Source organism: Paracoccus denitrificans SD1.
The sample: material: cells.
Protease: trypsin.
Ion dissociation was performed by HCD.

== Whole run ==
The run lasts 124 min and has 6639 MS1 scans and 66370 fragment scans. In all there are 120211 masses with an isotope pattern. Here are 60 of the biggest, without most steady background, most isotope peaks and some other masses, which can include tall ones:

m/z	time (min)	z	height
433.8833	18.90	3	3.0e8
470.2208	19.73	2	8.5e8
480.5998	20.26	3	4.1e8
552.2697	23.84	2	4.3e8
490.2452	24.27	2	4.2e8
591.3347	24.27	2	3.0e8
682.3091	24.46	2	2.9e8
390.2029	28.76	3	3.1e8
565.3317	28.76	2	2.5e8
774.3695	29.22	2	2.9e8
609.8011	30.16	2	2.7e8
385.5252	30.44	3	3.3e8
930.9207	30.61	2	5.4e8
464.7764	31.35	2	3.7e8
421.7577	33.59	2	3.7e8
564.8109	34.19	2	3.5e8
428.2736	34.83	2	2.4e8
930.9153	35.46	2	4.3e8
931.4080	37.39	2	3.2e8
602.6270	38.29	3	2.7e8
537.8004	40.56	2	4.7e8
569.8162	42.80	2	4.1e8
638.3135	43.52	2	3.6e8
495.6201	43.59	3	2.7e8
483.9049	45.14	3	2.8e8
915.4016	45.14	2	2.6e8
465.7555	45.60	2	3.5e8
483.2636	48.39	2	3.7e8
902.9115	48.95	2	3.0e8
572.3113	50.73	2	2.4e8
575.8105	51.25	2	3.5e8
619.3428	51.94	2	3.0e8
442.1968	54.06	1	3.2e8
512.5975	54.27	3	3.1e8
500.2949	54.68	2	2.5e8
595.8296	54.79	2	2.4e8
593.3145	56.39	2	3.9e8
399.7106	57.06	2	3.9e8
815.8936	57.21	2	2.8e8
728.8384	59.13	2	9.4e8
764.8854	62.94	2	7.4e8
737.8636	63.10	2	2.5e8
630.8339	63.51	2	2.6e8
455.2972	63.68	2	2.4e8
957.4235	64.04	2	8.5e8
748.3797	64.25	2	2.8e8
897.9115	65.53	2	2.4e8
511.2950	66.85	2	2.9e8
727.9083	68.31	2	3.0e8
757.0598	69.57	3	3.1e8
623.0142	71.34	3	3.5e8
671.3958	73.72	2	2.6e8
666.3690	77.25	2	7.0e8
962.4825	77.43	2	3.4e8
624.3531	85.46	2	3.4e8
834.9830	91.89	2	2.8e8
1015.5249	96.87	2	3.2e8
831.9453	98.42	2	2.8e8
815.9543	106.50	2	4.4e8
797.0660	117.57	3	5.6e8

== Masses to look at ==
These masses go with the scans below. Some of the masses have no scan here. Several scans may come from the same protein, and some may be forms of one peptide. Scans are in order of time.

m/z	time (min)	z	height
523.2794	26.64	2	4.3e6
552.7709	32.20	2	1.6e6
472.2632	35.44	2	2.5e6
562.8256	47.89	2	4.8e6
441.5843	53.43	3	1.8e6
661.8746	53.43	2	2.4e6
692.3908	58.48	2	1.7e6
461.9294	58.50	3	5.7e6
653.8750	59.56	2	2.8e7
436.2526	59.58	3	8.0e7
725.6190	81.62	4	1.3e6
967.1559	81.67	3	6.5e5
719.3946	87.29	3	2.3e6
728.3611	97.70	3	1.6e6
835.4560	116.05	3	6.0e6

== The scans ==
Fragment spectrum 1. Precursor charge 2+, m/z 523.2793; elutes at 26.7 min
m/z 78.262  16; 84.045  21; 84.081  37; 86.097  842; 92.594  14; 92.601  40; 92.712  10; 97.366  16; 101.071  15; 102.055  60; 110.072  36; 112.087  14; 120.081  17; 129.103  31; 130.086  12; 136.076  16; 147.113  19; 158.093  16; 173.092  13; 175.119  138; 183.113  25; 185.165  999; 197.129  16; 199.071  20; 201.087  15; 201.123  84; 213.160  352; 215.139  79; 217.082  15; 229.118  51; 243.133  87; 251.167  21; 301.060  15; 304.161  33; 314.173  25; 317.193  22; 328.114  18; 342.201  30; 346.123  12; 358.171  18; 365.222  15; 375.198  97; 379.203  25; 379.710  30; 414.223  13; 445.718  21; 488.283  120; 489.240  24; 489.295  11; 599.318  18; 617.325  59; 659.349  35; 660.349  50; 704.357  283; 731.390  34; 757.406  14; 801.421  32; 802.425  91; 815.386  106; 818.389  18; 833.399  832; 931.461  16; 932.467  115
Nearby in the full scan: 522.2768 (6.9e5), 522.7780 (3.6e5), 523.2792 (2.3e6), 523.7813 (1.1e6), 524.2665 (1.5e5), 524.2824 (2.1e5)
Best candidate: LVESELAER
ID confidence: 99%
Protein: Transcriptional regulator, GntR family (Pden_3944, A1B916)
Peak annotations:
- 175.119: y1+
- 304.161: y2+
- 375.198: y3+
- 488.283: y4+
- 617.325: y5+
- 704.357: y6+
- 833.399: y7+
- 932.467: y8+
- 213.160: b2+
- 342.201: b3+
- 158.093: y1-NH3+
- 358.171: y3-NH3+
- 599.318: y5-H2O+
- 815.386: y7-H2O+
- 185.165: a2+
- 173.092: int. AE-CO
- 199.071: int. ES-H2O
- 201.087: int. AE
- 201.123: int. VE-CO
- 217.082: int. ES
- 229.118: int. VE
- 328.114: int. ESE-H2O
- 346.123: int. ESE
- 84.045: imm. E-H2O
- 86.097: imm. L/I
- 102.055: imm. E
- 112.087: imm. R-NH3
Apparently also in the isolation window: LEAAGLGDAAR, 2+, precursor 522.28. Ions: b2+ 243.133, b3+ 314.173, y3+ 317.193, y5+ 489.240, y7+ 659.349, y9+ 801.421

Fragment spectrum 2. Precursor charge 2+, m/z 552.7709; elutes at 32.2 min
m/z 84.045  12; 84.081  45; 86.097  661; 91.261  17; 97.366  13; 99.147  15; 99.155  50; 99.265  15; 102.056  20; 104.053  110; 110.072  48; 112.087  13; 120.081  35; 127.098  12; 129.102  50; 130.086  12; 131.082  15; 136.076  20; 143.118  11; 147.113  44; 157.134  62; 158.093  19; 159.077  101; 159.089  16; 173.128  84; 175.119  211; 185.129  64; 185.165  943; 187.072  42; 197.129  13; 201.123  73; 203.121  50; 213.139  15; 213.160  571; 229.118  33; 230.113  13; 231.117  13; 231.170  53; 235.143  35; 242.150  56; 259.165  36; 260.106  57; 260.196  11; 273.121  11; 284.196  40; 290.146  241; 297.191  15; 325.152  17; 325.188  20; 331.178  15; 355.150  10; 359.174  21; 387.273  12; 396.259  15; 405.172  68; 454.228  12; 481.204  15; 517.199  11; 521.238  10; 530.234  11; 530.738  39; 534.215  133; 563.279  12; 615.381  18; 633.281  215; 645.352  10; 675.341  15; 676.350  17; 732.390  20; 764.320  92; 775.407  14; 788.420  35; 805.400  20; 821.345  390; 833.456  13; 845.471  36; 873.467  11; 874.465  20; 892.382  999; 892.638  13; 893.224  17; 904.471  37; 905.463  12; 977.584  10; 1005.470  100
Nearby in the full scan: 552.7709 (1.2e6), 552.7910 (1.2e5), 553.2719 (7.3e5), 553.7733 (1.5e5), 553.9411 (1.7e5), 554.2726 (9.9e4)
Best candidate: VLAGMVEDDR
ID confidence: 99%
Protein: Transcriptional regulator, GntR family (Pden_3944, A1B916)
Peak annotations:
- 175.119: y1+
- 290.146: y2+
- 405.172: y3+
- 534.215: y4+
- 633.281: y5+
- 764.320: y6+
- 821.345: y7+
- 892.382: y8+
- 1005.470: y9+
- 213.160: b2+
- 284.196: b3+
- 158.093: y1-NH3+
- 273.121: y2-NH3+
- 185.165: a2+
- 157.134: int. LA-CO
- 185.129: int. LA
- 201.123: int. VE-CO
- 203.121: int. MV-CO
- 229.118: int. VE
- 231.117: int. MV
- 242.150: int. LAG
- 260.106: int. AGM
- 359.174: int. AGMV
- 84.045: imm. E-H2O
- 86.097: imm. L/I
- 102.056: imm. E
- 104.053: imm. M
- 112.087: imm. R-NH3
Apparently also in the isolation window: TGASGDDIVLR, 2+, precursor 552.29. Ions: b2+ 159.077, b3+ 230.113, y3+ 387.273, y5+ 615.381, y8+ 874.465

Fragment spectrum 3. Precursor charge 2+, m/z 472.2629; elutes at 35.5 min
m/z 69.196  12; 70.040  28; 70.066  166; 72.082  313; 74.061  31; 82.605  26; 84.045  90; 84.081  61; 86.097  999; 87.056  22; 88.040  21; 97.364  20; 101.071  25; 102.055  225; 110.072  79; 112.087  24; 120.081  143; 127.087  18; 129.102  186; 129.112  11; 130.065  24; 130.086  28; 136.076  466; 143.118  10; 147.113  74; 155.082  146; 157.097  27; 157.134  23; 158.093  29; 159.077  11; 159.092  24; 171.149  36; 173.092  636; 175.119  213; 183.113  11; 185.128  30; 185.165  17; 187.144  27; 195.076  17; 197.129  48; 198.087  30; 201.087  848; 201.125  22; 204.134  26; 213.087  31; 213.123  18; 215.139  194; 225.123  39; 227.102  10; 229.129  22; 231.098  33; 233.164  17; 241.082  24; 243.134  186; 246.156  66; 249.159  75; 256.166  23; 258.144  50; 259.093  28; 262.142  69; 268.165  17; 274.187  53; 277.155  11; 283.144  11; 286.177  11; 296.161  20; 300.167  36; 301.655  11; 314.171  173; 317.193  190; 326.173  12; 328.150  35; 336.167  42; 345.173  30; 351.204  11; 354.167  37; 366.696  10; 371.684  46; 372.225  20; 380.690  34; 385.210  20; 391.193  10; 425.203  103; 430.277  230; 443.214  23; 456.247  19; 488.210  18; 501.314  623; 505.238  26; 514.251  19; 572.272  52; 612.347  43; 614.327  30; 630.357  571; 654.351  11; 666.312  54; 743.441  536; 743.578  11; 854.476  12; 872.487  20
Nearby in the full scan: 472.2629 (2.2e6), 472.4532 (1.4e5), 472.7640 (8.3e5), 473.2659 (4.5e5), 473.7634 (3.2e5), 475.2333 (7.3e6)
Best candidate: AELEALAAR
ID confidence: 99%
Protein: Transcriptional regulator, GntR family (Pden_3944, A1B916)
Peak annotations:
- 175.119: y1+
- 246.156: y2+
- 317.193: y3+
- 430.277: y4+
- 501.314: y5+
- 630.357: y6+
- 743.441: y7+
- 372.225: y7++
- 872.487: y8+
- 201.087: b2+
- 314.171: b3+
- 443.214: b4+
- 514.251: b5+
- 158.093: y1-NH3+
- 229.129: y2-NH3+
- 300.167: y3-NH3+
- 612.347: y6-H2O+
- 854.476: y8-H2O+
- 296.161: b3-H2O+
- 425.203: b4-H2O+
- 173.092: a2+
- 286.177: a3+
- 157.134: int. AL-CO
- 185.128: int. AL
- 215.139: int. EL-CO
- 225.123: int. EL-H2O
- 243.134: int. EL
- 256.166: int. ALA
- 385.210: int. EALA
- 84.045: imm. E-H2O
- 86.097: imm. L/I
- 102.055: imm. E
- 112.087: imm. R-NH3
- 129.112: imm. R

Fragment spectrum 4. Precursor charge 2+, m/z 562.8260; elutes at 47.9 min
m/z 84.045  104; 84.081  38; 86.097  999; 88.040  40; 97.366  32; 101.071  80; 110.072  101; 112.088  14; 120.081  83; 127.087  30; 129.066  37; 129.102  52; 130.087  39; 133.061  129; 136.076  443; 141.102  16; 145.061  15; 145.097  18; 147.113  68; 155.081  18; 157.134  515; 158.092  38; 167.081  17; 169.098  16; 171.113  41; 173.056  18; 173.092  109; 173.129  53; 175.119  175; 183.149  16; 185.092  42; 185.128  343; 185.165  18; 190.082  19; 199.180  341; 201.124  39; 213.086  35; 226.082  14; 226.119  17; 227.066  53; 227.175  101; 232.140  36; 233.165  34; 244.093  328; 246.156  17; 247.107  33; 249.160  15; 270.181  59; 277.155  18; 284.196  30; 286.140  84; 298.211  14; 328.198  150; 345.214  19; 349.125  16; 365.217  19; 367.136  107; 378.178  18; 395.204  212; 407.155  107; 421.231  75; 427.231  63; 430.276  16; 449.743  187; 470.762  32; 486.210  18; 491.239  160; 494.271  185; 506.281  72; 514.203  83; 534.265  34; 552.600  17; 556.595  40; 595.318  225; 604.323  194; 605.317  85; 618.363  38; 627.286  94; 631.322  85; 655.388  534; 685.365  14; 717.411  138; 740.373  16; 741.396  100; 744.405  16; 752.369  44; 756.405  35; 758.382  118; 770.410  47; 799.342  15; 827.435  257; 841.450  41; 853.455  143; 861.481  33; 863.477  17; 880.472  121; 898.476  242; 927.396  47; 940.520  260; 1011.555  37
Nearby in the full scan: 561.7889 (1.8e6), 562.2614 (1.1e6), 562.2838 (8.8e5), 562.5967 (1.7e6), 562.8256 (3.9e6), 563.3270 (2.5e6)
Best candidate: AILGDPQALAR
ID confidence: 90%
Protein: Transcriptional regulator, GntR family (Pden_3944, A1B916)
Peak annotations:
- 175.119: y1+
- 246.156: y2+
- 430.276: y4+
- 655.388: y6+
- 328.198: y6++
- 770.410: y7+
- 827.435: y8+
- 940.520: y9+
- 470.762: y9++
- 185.128: b2+
- 298.211: b3+
- 158.092: y1-NH3+
- 861.481: b9-H2O+
- 157.134: a2+
- 286.140: int. LGD
- 84.045: imm. Q-NH3
- 86.097: imm. L/I
- 88.040: imm. D
- 101.071: imm. Q
- 112.088: imm. R-NH3
Apparently also in the isolation window: LLGPIHEAFK, 2+, precursor 562.83. Ions: y1+ 147.113, b2+ 227.175, b3+ 284.196, y3+ 365.217, y5+ 631.322, y6+ 744.405, y7+ 841.450, y8+ 898.476, y9+ 1011.555

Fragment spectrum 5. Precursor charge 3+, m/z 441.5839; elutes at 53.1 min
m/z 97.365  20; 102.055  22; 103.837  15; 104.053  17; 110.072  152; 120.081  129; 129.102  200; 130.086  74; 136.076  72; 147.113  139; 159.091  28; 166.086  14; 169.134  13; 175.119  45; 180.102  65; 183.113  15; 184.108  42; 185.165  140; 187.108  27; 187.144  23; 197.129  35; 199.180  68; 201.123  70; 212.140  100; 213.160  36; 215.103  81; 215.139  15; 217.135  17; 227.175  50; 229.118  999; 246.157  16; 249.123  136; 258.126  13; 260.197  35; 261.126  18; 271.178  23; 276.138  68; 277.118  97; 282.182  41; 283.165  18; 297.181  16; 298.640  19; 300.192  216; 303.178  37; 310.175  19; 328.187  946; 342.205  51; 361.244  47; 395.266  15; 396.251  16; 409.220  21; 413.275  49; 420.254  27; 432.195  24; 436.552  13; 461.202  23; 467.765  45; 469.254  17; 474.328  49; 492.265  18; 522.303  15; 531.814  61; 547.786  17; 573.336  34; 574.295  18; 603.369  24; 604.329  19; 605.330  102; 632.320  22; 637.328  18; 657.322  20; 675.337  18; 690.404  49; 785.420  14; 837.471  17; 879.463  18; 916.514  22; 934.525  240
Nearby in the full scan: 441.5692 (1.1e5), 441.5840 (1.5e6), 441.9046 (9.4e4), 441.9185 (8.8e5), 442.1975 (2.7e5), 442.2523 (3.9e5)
Best candidate: IM[+15.9949]KPFSEITIK
ID confidence: 99%
Protein: Large ribosomal subunit protein uL22 (rplV, A1B032)
Peak annotations:
- 147.113: y1+
- 260.197: y2+
- 361.244: y3+
- 474.328: y4+
- 603.369: y5+
- 690.404: y6+
- 837.471: y7+
- 934.525: y8+
- 467.765: y8++
- 531.814: y9++
- 605.330: y10++
- 261.126: b2+
- 129.102: y1-H2O+
- 130.086: y1-NH3+
- 916.514: y8-H2O+
- 197.129: b2-CH4SO+
- 785.420: b7-CH4SO+
- 420.254: precursor-CH4SO+++
- 102.055: imm. E
- 104.053: imm. M
- 120.081: imm. F

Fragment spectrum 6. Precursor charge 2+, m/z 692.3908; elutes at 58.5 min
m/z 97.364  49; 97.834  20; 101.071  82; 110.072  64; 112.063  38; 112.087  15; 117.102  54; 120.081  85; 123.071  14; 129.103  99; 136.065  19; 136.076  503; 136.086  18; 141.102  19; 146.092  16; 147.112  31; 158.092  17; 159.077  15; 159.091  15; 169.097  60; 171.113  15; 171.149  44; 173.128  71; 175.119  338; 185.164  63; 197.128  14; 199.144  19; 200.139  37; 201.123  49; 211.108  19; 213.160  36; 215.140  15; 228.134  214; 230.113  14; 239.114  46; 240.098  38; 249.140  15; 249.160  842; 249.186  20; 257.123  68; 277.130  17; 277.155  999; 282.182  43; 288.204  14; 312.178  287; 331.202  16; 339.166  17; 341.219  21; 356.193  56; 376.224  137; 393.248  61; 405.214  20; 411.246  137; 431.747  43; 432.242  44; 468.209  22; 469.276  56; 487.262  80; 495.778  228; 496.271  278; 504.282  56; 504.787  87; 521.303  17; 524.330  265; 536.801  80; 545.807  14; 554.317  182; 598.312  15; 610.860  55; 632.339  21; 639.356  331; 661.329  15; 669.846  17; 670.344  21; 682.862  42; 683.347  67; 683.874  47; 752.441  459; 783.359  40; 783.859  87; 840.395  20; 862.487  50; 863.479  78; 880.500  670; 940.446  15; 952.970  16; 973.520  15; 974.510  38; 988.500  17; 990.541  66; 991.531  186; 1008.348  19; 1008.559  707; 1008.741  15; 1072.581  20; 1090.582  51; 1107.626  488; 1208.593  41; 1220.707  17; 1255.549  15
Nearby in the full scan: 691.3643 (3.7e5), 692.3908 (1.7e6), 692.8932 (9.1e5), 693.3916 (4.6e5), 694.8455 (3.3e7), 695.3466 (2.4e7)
Best candidate: YLVQQLDLVHR
ID confidence: 85%
Not ruled out: YLVQQLDIVHR - 15%
The sequence fits with Ile and with Leu.
Protein: Transcriptional regulator, GntR family (Pden_3944, A1B916)
Peak annotations, assuming the first:
- 175.119: y1+
- 312.178: y2+
- 411.246: y3+
- 524.330: y4+
- 639.356: y5+
- 752.441: y6+
- 880.500: y7+
- 1008.559: y8+
- 504.787: y8++
- 1107.626: y9+
- 554.317: y9++
- 1220.707: y10+
- 610.860: y10++
- 277.155: b2+
- 376.224: b3+
- 504.282: b4+
- 632.339: b5+
- 158.092: y1-NH3+
- 862.487: y7-H2O+
- 863.479: y7-NH3+
- 431.747: y7-H2O++
- 432.242: y7-NH3++
- 990.541: y8-H2O+
- 991.531: y8-NH3+
- 495.778: y8-H2O++
- 496.271: y8-NH3++
- 545.807: y9-NH3++
- 249.160: a2+
- 683.874: precursor-NH3++
- 185.164: int. LV-CO
- 200.139: int. VQ-CO
- 213.160: int. LV
- 228.134: int. VQ
- 257.123: int. QQ
- 341.219: int. LVQ
- 356.193: int. VQQ
- 469.276: int. LVQQ
- 101.071: imm. Q
- 110.072: imm. H
- 112.087: imm. R-NH3
- 136.076: imm. Y

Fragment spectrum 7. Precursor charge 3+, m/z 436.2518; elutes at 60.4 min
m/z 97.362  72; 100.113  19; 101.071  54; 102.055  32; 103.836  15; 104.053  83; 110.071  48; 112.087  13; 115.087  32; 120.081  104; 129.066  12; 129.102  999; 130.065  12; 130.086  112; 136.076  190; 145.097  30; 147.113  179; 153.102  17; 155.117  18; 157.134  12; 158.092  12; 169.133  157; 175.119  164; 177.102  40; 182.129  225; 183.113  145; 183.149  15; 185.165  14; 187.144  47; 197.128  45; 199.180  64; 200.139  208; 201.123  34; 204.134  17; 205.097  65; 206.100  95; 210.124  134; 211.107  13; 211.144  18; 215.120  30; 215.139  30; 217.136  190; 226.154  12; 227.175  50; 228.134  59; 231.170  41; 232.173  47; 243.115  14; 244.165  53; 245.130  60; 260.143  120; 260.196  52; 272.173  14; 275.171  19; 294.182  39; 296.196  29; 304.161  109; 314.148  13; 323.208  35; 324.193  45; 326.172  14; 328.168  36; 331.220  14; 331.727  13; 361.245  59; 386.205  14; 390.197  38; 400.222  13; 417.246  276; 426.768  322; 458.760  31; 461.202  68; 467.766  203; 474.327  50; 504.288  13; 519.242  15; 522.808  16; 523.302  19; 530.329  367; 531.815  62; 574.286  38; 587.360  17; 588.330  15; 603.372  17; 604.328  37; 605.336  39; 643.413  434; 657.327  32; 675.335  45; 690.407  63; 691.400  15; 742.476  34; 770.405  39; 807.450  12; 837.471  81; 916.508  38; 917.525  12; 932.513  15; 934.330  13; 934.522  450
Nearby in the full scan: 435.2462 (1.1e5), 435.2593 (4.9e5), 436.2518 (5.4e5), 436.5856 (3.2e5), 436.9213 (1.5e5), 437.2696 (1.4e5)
Compared with scan 5, this peptide measures about 16.00 Da lighter. Recurring here: scan 5's y3+, y4+, y5+, y6+, y7+, y8+, y8++ and y9++. Shifted by that mass: scan 5's b2+ to 245.130.
Best candidate: IMKPFSEITIK
ID confidence: 99%
Protein: Large ribosomal subunit protein uL22 (rplV, A1B032)
Peak annotations:
- 147.113: y1+
- 260.196: y2+
- 361.245: y3+
- 474.327: y4+
- 603.372: y5+
- 690.407: y6+
- 837.471: y7+
- 934.522: y8+
- 467.766: y8++
- 531.815: y9++
- 245.130: b2+
- 129.102: y1-H2O+
- 130.086: y1-NH3+
- 916.508: y8-H2O+
- 458.760: y8-H2O++
- 522.808: y9-H2O++
- 523.302: y9-NH3++
- 588.330: y10-H2O++
- 217.136: a2+
- 461.202: int. PFSE
- 574.286: int. PFSEI
- 675.335: int. PFSEIT
- 102.055: imm. E
- 104.053: imm. M
- 120.081: imm. F

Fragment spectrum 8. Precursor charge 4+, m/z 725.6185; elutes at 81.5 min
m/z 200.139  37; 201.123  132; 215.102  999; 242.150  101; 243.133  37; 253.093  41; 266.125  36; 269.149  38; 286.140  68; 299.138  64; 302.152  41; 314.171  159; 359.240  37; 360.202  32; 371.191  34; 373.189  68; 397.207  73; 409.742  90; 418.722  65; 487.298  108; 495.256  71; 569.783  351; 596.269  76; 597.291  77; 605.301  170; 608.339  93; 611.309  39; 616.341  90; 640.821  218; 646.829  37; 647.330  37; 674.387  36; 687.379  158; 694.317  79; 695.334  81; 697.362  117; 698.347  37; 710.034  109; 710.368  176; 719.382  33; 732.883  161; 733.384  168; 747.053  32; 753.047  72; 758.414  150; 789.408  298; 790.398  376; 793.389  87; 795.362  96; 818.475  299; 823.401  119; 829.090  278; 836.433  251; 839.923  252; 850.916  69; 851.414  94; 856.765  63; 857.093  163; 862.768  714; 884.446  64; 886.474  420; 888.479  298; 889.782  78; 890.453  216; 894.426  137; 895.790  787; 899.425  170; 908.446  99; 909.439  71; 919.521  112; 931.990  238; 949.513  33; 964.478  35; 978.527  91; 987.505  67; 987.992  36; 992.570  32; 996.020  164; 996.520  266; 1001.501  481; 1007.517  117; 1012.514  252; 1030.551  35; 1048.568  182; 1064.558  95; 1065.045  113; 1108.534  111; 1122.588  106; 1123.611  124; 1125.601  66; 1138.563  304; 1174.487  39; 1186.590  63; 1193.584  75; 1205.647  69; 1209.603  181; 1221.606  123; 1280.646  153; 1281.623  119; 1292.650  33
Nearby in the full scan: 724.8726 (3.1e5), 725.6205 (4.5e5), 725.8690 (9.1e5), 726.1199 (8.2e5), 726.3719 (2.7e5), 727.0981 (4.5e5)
Best candidate: DVVTLDEHQAIVDAIAAHDGAAAEQALR
ID confidence: 99%
Protein: Transcriptional regulator, GntR family (Pden_3944, A1B916)
Peak annotations:
- 359.240: y3+
- 487.298: y4+
- 616.341: y5+
- 687.379: y6+
- 758.414: y7+
- 886.474: y9+
- 1001.501: y10+
- 1138.563: y11+
- 569.783: y11++
- 1209.603: y12+
- 605.301: y12++
- 1280.646: y13+
- 640.821: y13++
- 697.362: y14++
- 732.883: y15++
- 790.398: y16++
- 839.923: y17++
- 931.990: y19++
- 996.020: y20++
- 1064.558: y21++
- 710.034: y21+++
- 753.047: y22+++
- 1186.590: y23++
- 829.090: y24+++
- 862.768: y25+++
- 647.330: y25++++
- 895.790: y26+++
- 215.102: b2+
- 314.171: b3+
- 909.439: b8+
- 1108.534: b10+
- 1221.606: b11+
- 611.309: b11++
- 987.505: y20-NH3++
- 397.207: b4-H2O+
- 201.123: int. VT
- 253.093: int. HD
- 266.125: int. HQ
- 286.140: int. VDA
- 371.191: int. DAIA
- 710.368: y21+++ 13C
- 733.384: y15++ 13C
- 996.520: y20++ 13C

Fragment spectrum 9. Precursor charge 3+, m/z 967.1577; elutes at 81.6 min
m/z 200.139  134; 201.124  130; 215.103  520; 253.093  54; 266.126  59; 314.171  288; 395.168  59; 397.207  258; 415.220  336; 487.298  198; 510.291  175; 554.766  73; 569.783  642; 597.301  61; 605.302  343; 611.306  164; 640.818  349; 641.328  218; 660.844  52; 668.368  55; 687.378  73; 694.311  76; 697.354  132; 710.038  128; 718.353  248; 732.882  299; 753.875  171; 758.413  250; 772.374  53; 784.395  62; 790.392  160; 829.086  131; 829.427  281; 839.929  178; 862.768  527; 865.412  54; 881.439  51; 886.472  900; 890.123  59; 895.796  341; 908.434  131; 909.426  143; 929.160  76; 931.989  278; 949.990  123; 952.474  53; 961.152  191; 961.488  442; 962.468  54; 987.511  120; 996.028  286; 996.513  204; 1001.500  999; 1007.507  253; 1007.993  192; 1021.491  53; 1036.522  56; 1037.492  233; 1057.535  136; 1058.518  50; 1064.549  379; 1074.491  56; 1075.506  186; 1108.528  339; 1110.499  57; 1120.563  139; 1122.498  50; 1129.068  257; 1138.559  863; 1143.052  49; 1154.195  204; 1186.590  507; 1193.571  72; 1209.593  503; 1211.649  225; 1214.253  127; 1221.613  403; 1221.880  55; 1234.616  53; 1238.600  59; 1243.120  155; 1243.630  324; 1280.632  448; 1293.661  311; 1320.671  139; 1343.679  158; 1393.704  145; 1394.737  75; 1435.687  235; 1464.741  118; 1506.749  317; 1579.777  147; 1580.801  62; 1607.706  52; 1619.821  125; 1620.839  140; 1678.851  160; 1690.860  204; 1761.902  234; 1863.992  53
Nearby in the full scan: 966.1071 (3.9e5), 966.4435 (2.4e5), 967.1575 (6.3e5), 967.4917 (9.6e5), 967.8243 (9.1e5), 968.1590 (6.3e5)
The same neutral mass as scan 8, at another charge and at about the same time. The peaks in common include scan 8's y16++, y17++, y19++, y20++, y21++, y23++, y25+++ and y26+++.
Best candidate: DVVTLDEHQAIVDAIAAHDGAAAEQALR
ID confidence: 99%
Protein: Transcriptional regulator, GntR family (Pden_3944, A1B916)
Peak annotations:
- 487.298: y4+
- 687.378: y6+
- 758.413: y7+
- 886.472: y9+
- 1001.500: y10+
- 1138.559: y11+
- 569.783: y11++
- 1209.593: y12+
- 605.302: y12++
- 1280.632: y13+
- 640.818: y13++
- 1393.704: y14+
- 697.354: y14++
- 1464.741: y15+
- 732.882: y15++
- 1579.777: y16+
- 790.392: y16++
- 1678.851: y17+
- 839.929: y17++
- 931.989: y19++
- 996.028: y20++
- 1064.549: y21++
- 1129.068: y22++
- 1186.590: y23++
- 1243.120: y24++
- 1293.661: y25++
- 862.768: y25+++
- 895.796: y26+++
- 215.103: b2+
- 314.171: b3+
- 415.220: b4+
- 772.374: b7+
- 909.426: b8+
- 1037.492: b9+
- 1108.528: b10+
- 554.766: b10++
- 1221.613: b11+
- 611.306: b11++
- 1320.671: b12+
- 660.844: b12++
- 1435.687: b13+
- 718.353: b13++
- 1506.749: b14+
- 753.875: b14++
- 1619.821: b15+
- 1690.860: b16+
- 1761.902: b17+
- 949.990: b18++
- 1007.507: b19++
- 1120.563: y11-H2O+
- 987.511: y20-NH3++
- 1234.616: y24-NH3++
- 397.207: b4-H2O+
- 510.291: b5-H2O+
- 881.439: a8+
- 961.152: precursor-H2O+++
- 961.488: precursor-NH3+++
- 201.124: int. VT
- 253.093: int. HD
- 266.126: int. HQ
- 395.168: int. EHQ
- 1243.630: y24++ 13C

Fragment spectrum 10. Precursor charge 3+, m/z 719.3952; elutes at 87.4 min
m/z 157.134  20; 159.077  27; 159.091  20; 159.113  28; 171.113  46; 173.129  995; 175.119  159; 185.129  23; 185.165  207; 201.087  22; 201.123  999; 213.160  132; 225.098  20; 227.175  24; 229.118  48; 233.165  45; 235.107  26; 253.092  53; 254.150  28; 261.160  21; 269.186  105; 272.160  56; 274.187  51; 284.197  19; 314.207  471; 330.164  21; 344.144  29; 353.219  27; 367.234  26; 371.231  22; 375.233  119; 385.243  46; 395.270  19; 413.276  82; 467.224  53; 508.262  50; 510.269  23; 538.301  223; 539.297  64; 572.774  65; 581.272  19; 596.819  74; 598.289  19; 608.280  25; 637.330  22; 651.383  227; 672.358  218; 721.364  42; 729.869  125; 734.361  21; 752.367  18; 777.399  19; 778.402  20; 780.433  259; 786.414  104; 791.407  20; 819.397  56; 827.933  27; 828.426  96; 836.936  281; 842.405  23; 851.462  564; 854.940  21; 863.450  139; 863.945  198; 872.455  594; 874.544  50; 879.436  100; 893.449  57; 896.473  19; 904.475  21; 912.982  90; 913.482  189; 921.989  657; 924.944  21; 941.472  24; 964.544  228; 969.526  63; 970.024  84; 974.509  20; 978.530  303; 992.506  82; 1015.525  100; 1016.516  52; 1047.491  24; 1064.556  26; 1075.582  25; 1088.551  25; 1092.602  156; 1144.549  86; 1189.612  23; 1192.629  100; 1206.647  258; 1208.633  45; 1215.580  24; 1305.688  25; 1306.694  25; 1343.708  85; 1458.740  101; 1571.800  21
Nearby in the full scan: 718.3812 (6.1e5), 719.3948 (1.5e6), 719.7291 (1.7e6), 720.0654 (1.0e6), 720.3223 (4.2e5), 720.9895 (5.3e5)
Best candidate: SLIVATLDHNQLAELYTVR
ID confidence: 99%
Protein: Transcriptional regulator, GntR family (Pden_3944, A1B916)
Peak annotations:
- 175.119: y1+
- 274.187: y2+
- 375.233: y3+
- 538.301: y4+
- 651.383: y5+
- 851.462: y7+
- 964.544: y8+
- 1092.602: y9+
- 1206.647: y10+
- 1343.708: y11+
- 672.358: y11++
- 1458.740: y12+
- 729.869: y12++
- 786.414: y13++
- 836.936: y14++
- 872.455: y15++
- 921.989: y16++
- 978.530: y17++
- 201.123: b2+
- 314.207: b3+
- 413.276: b4+
- 1192.629: b11+
- 596.819: b11++
- 1075.582: y9-NH3+
- 1189.612: y10-NH3+
- 777.399: y13-H2O++
- 827.933: y14-H2O++
- 828.426: y14-NH3++
- 863.450: y15-H2O++
- 863.945: y15-NH3++
- 912.982: y16-H2O++
- 913.482: y16-NH3++
- 969.526: y17-H2O++
- 970.024: y17-NH3++
- 395.270: b4-H2O+
- 173.129: a2+
- 157.134: int. LA-CO
- 171.113: int. VA
- 185.129: int. LA
- 185.165: int. IV-CO
- 201.087: int. AE
- 213.160: int. IV
- 225.098: int. DH-CO
- 227.175: int. LI
- 229.118: int. LD
- 253.092: int. DH
- 254.150: int. VAT-H2O
- 272.160: int. VAT
- 284.197: int. IVA
- 330.164: int. TLD
- 385.243: int. IVAT
- 467.224: int. TLDH

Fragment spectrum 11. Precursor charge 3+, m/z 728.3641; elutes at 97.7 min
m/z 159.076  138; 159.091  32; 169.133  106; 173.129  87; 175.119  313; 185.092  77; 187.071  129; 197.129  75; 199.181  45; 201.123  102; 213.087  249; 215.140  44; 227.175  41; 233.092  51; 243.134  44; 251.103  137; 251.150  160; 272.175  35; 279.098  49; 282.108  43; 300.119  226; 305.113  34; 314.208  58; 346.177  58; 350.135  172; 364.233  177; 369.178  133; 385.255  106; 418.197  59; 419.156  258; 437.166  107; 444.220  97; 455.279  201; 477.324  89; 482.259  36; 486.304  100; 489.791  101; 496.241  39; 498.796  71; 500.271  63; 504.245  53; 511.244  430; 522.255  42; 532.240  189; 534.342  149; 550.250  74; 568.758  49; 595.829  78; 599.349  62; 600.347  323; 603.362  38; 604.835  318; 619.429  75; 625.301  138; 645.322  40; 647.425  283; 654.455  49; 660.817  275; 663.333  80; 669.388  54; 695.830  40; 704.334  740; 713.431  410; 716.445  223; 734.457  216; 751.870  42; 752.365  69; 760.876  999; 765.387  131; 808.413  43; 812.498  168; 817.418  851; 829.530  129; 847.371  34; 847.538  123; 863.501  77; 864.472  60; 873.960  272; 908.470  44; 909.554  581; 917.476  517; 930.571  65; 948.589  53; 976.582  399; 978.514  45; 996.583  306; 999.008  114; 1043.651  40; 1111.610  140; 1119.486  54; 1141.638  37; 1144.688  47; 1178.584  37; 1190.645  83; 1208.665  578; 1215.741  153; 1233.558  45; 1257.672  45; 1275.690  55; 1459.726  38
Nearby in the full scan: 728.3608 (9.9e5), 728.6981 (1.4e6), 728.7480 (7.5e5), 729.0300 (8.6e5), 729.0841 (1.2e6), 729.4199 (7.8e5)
Best candidate: DAYSLILSAIDNGSYRPGDR
ID confidence: 99%
Protein: Transcriptional regulator, GntR family (Pden_3944, A1B916)
Peak annotations:
- 175.119: y1+
- 444.220: y4+
- 511.244: y9++
- 568.758: y10++
- 625.301: y11++
- 660.817: y12++
- 704.334: y13++
- 760.876: y14++
- 817.418: y15++
- 873.960: y16++
- 917.476: y17++
- 999.008: y18++
- 187.071: b2+
- 350.135: b3+
- 437.166: b4+
- 550.250: b5+
- 663.333: b6+
- 1119.486: y10-NH3+
- 751.870: y14-H2O++
- 752.365: y14-NH3++
- 808.413: y15-H2O++
- 908.470: y17-H2O++
- 419.156: b4-H2O+
- 532.240: b5-H2O+
- 645.322: b6-H2O+
- 159.076: a2+
- 522.255: a5+
- 173.129: int. SL-CO
- 199.181: int. LI-CO
- 201.123: int. SL
- 227.175: int. LI
- 233.092: int. YS-H2O
- 251.103: int. YS
- 314.208: int. SLI
Apparently also in the isolation window: LHLLGISLEPDSPVLNTPLR, 3+, precursor 728.75. Ions: b2+ 251.150, b3+ 364.233, y3+ 385.255, y4+ 486.304, b5+ 534.342, y5+ 600.347, b6+ 647.425, y6+ 713.431, b7+ 734.457, y7+ 812.498, b8+ 847.538, y8+ 909.554, b9+ 976.582, y9+ 996.583, y10+ 1111.610, y11+ 1208.665, b12+ 1275.690

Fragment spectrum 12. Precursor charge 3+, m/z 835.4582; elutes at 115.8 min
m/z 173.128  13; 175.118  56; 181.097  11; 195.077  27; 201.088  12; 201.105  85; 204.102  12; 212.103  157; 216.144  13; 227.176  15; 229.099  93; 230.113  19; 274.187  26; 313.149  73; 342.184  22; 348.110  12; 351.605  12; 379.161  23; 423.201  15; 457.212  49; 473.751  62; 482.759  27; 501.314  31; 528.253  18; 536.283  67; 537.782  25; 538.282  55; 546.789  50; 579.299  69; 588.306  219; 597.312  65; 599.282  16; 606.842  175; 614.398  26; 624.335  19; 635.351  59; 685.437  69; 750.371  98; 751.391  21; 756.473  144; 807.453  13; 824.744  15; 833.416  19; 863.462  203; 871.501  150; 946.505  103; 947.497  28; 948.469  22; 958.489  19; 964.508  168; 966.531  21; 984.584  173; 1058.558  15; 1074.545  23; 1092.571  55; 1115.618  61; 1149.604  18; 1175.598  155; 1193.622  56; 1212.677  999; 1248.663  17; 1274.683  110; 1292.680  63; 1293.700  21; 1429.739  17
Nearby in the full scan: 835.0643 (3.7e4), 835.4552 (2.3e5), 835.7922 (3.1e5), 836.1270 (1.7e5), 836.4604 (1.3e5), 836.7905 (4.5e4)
Best candidate: none found

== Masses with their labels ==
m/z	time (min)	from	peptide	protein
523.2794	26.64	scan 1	LVESELAER	Transcriptional regulator, GntR family (A1B916)
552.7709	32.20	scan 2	VLAGMVEDDR	Transcriptional regulator, GntR family (A1B916)
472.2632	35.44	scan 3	AELEALAAR	Transcriptional regulator, GntR family (A1B916)
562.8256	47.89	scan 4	AILGDPQALAR	Transcriptional regulator, GntR family (A1B916)
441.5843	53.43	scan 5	IM[+15.9949]KPFSEITIK	rplV
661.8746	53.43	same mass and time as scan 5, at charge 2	IM[+15.9949]KPFSEITIK	rplV
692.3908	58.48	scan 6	YLVQQLDLVHR	Transcriptional regulator, GntR family (A1B916)
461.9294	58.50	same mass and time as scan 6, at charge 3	YLVQQLDLVHR	Transcriptional regulator, GntR family (A1B916)
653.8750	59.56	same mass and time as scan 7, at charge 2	IMKPFSEITIK	rplV
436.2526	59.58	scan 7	IMKPFSEITIK	rplV
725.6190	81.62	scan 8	DVVTLDEHQAIVDAIAAHDGAAAEQALR	Transcriptional regulator, GntR family (A1B916)
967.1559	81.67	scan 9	DVVTLDEHQAIVDAIAAHDGAAAEQALR	Transcriptional regulator, GntR family (A1B916)
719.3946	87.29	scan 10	SLIVATLDHNQLAELYTVR	Transcriptional regulator, GntR family (A1B916)
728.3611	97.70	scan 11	DAYSLILSAIDNGSYRPGDR	Transcriptional regulator, GntR family (A1B916)
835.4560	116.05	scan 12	unassigned	-

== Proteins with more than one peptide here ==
- Scans 1, 2, 3, 4, 6, 8, 9, 10 and 11: 8 peptides of Transcriptional regulator, GntR family (Pden_3944, A1B916). These scans cover residues 3-31, 58-85, 98-118, 135-145 and 161-188 of its 211 residues.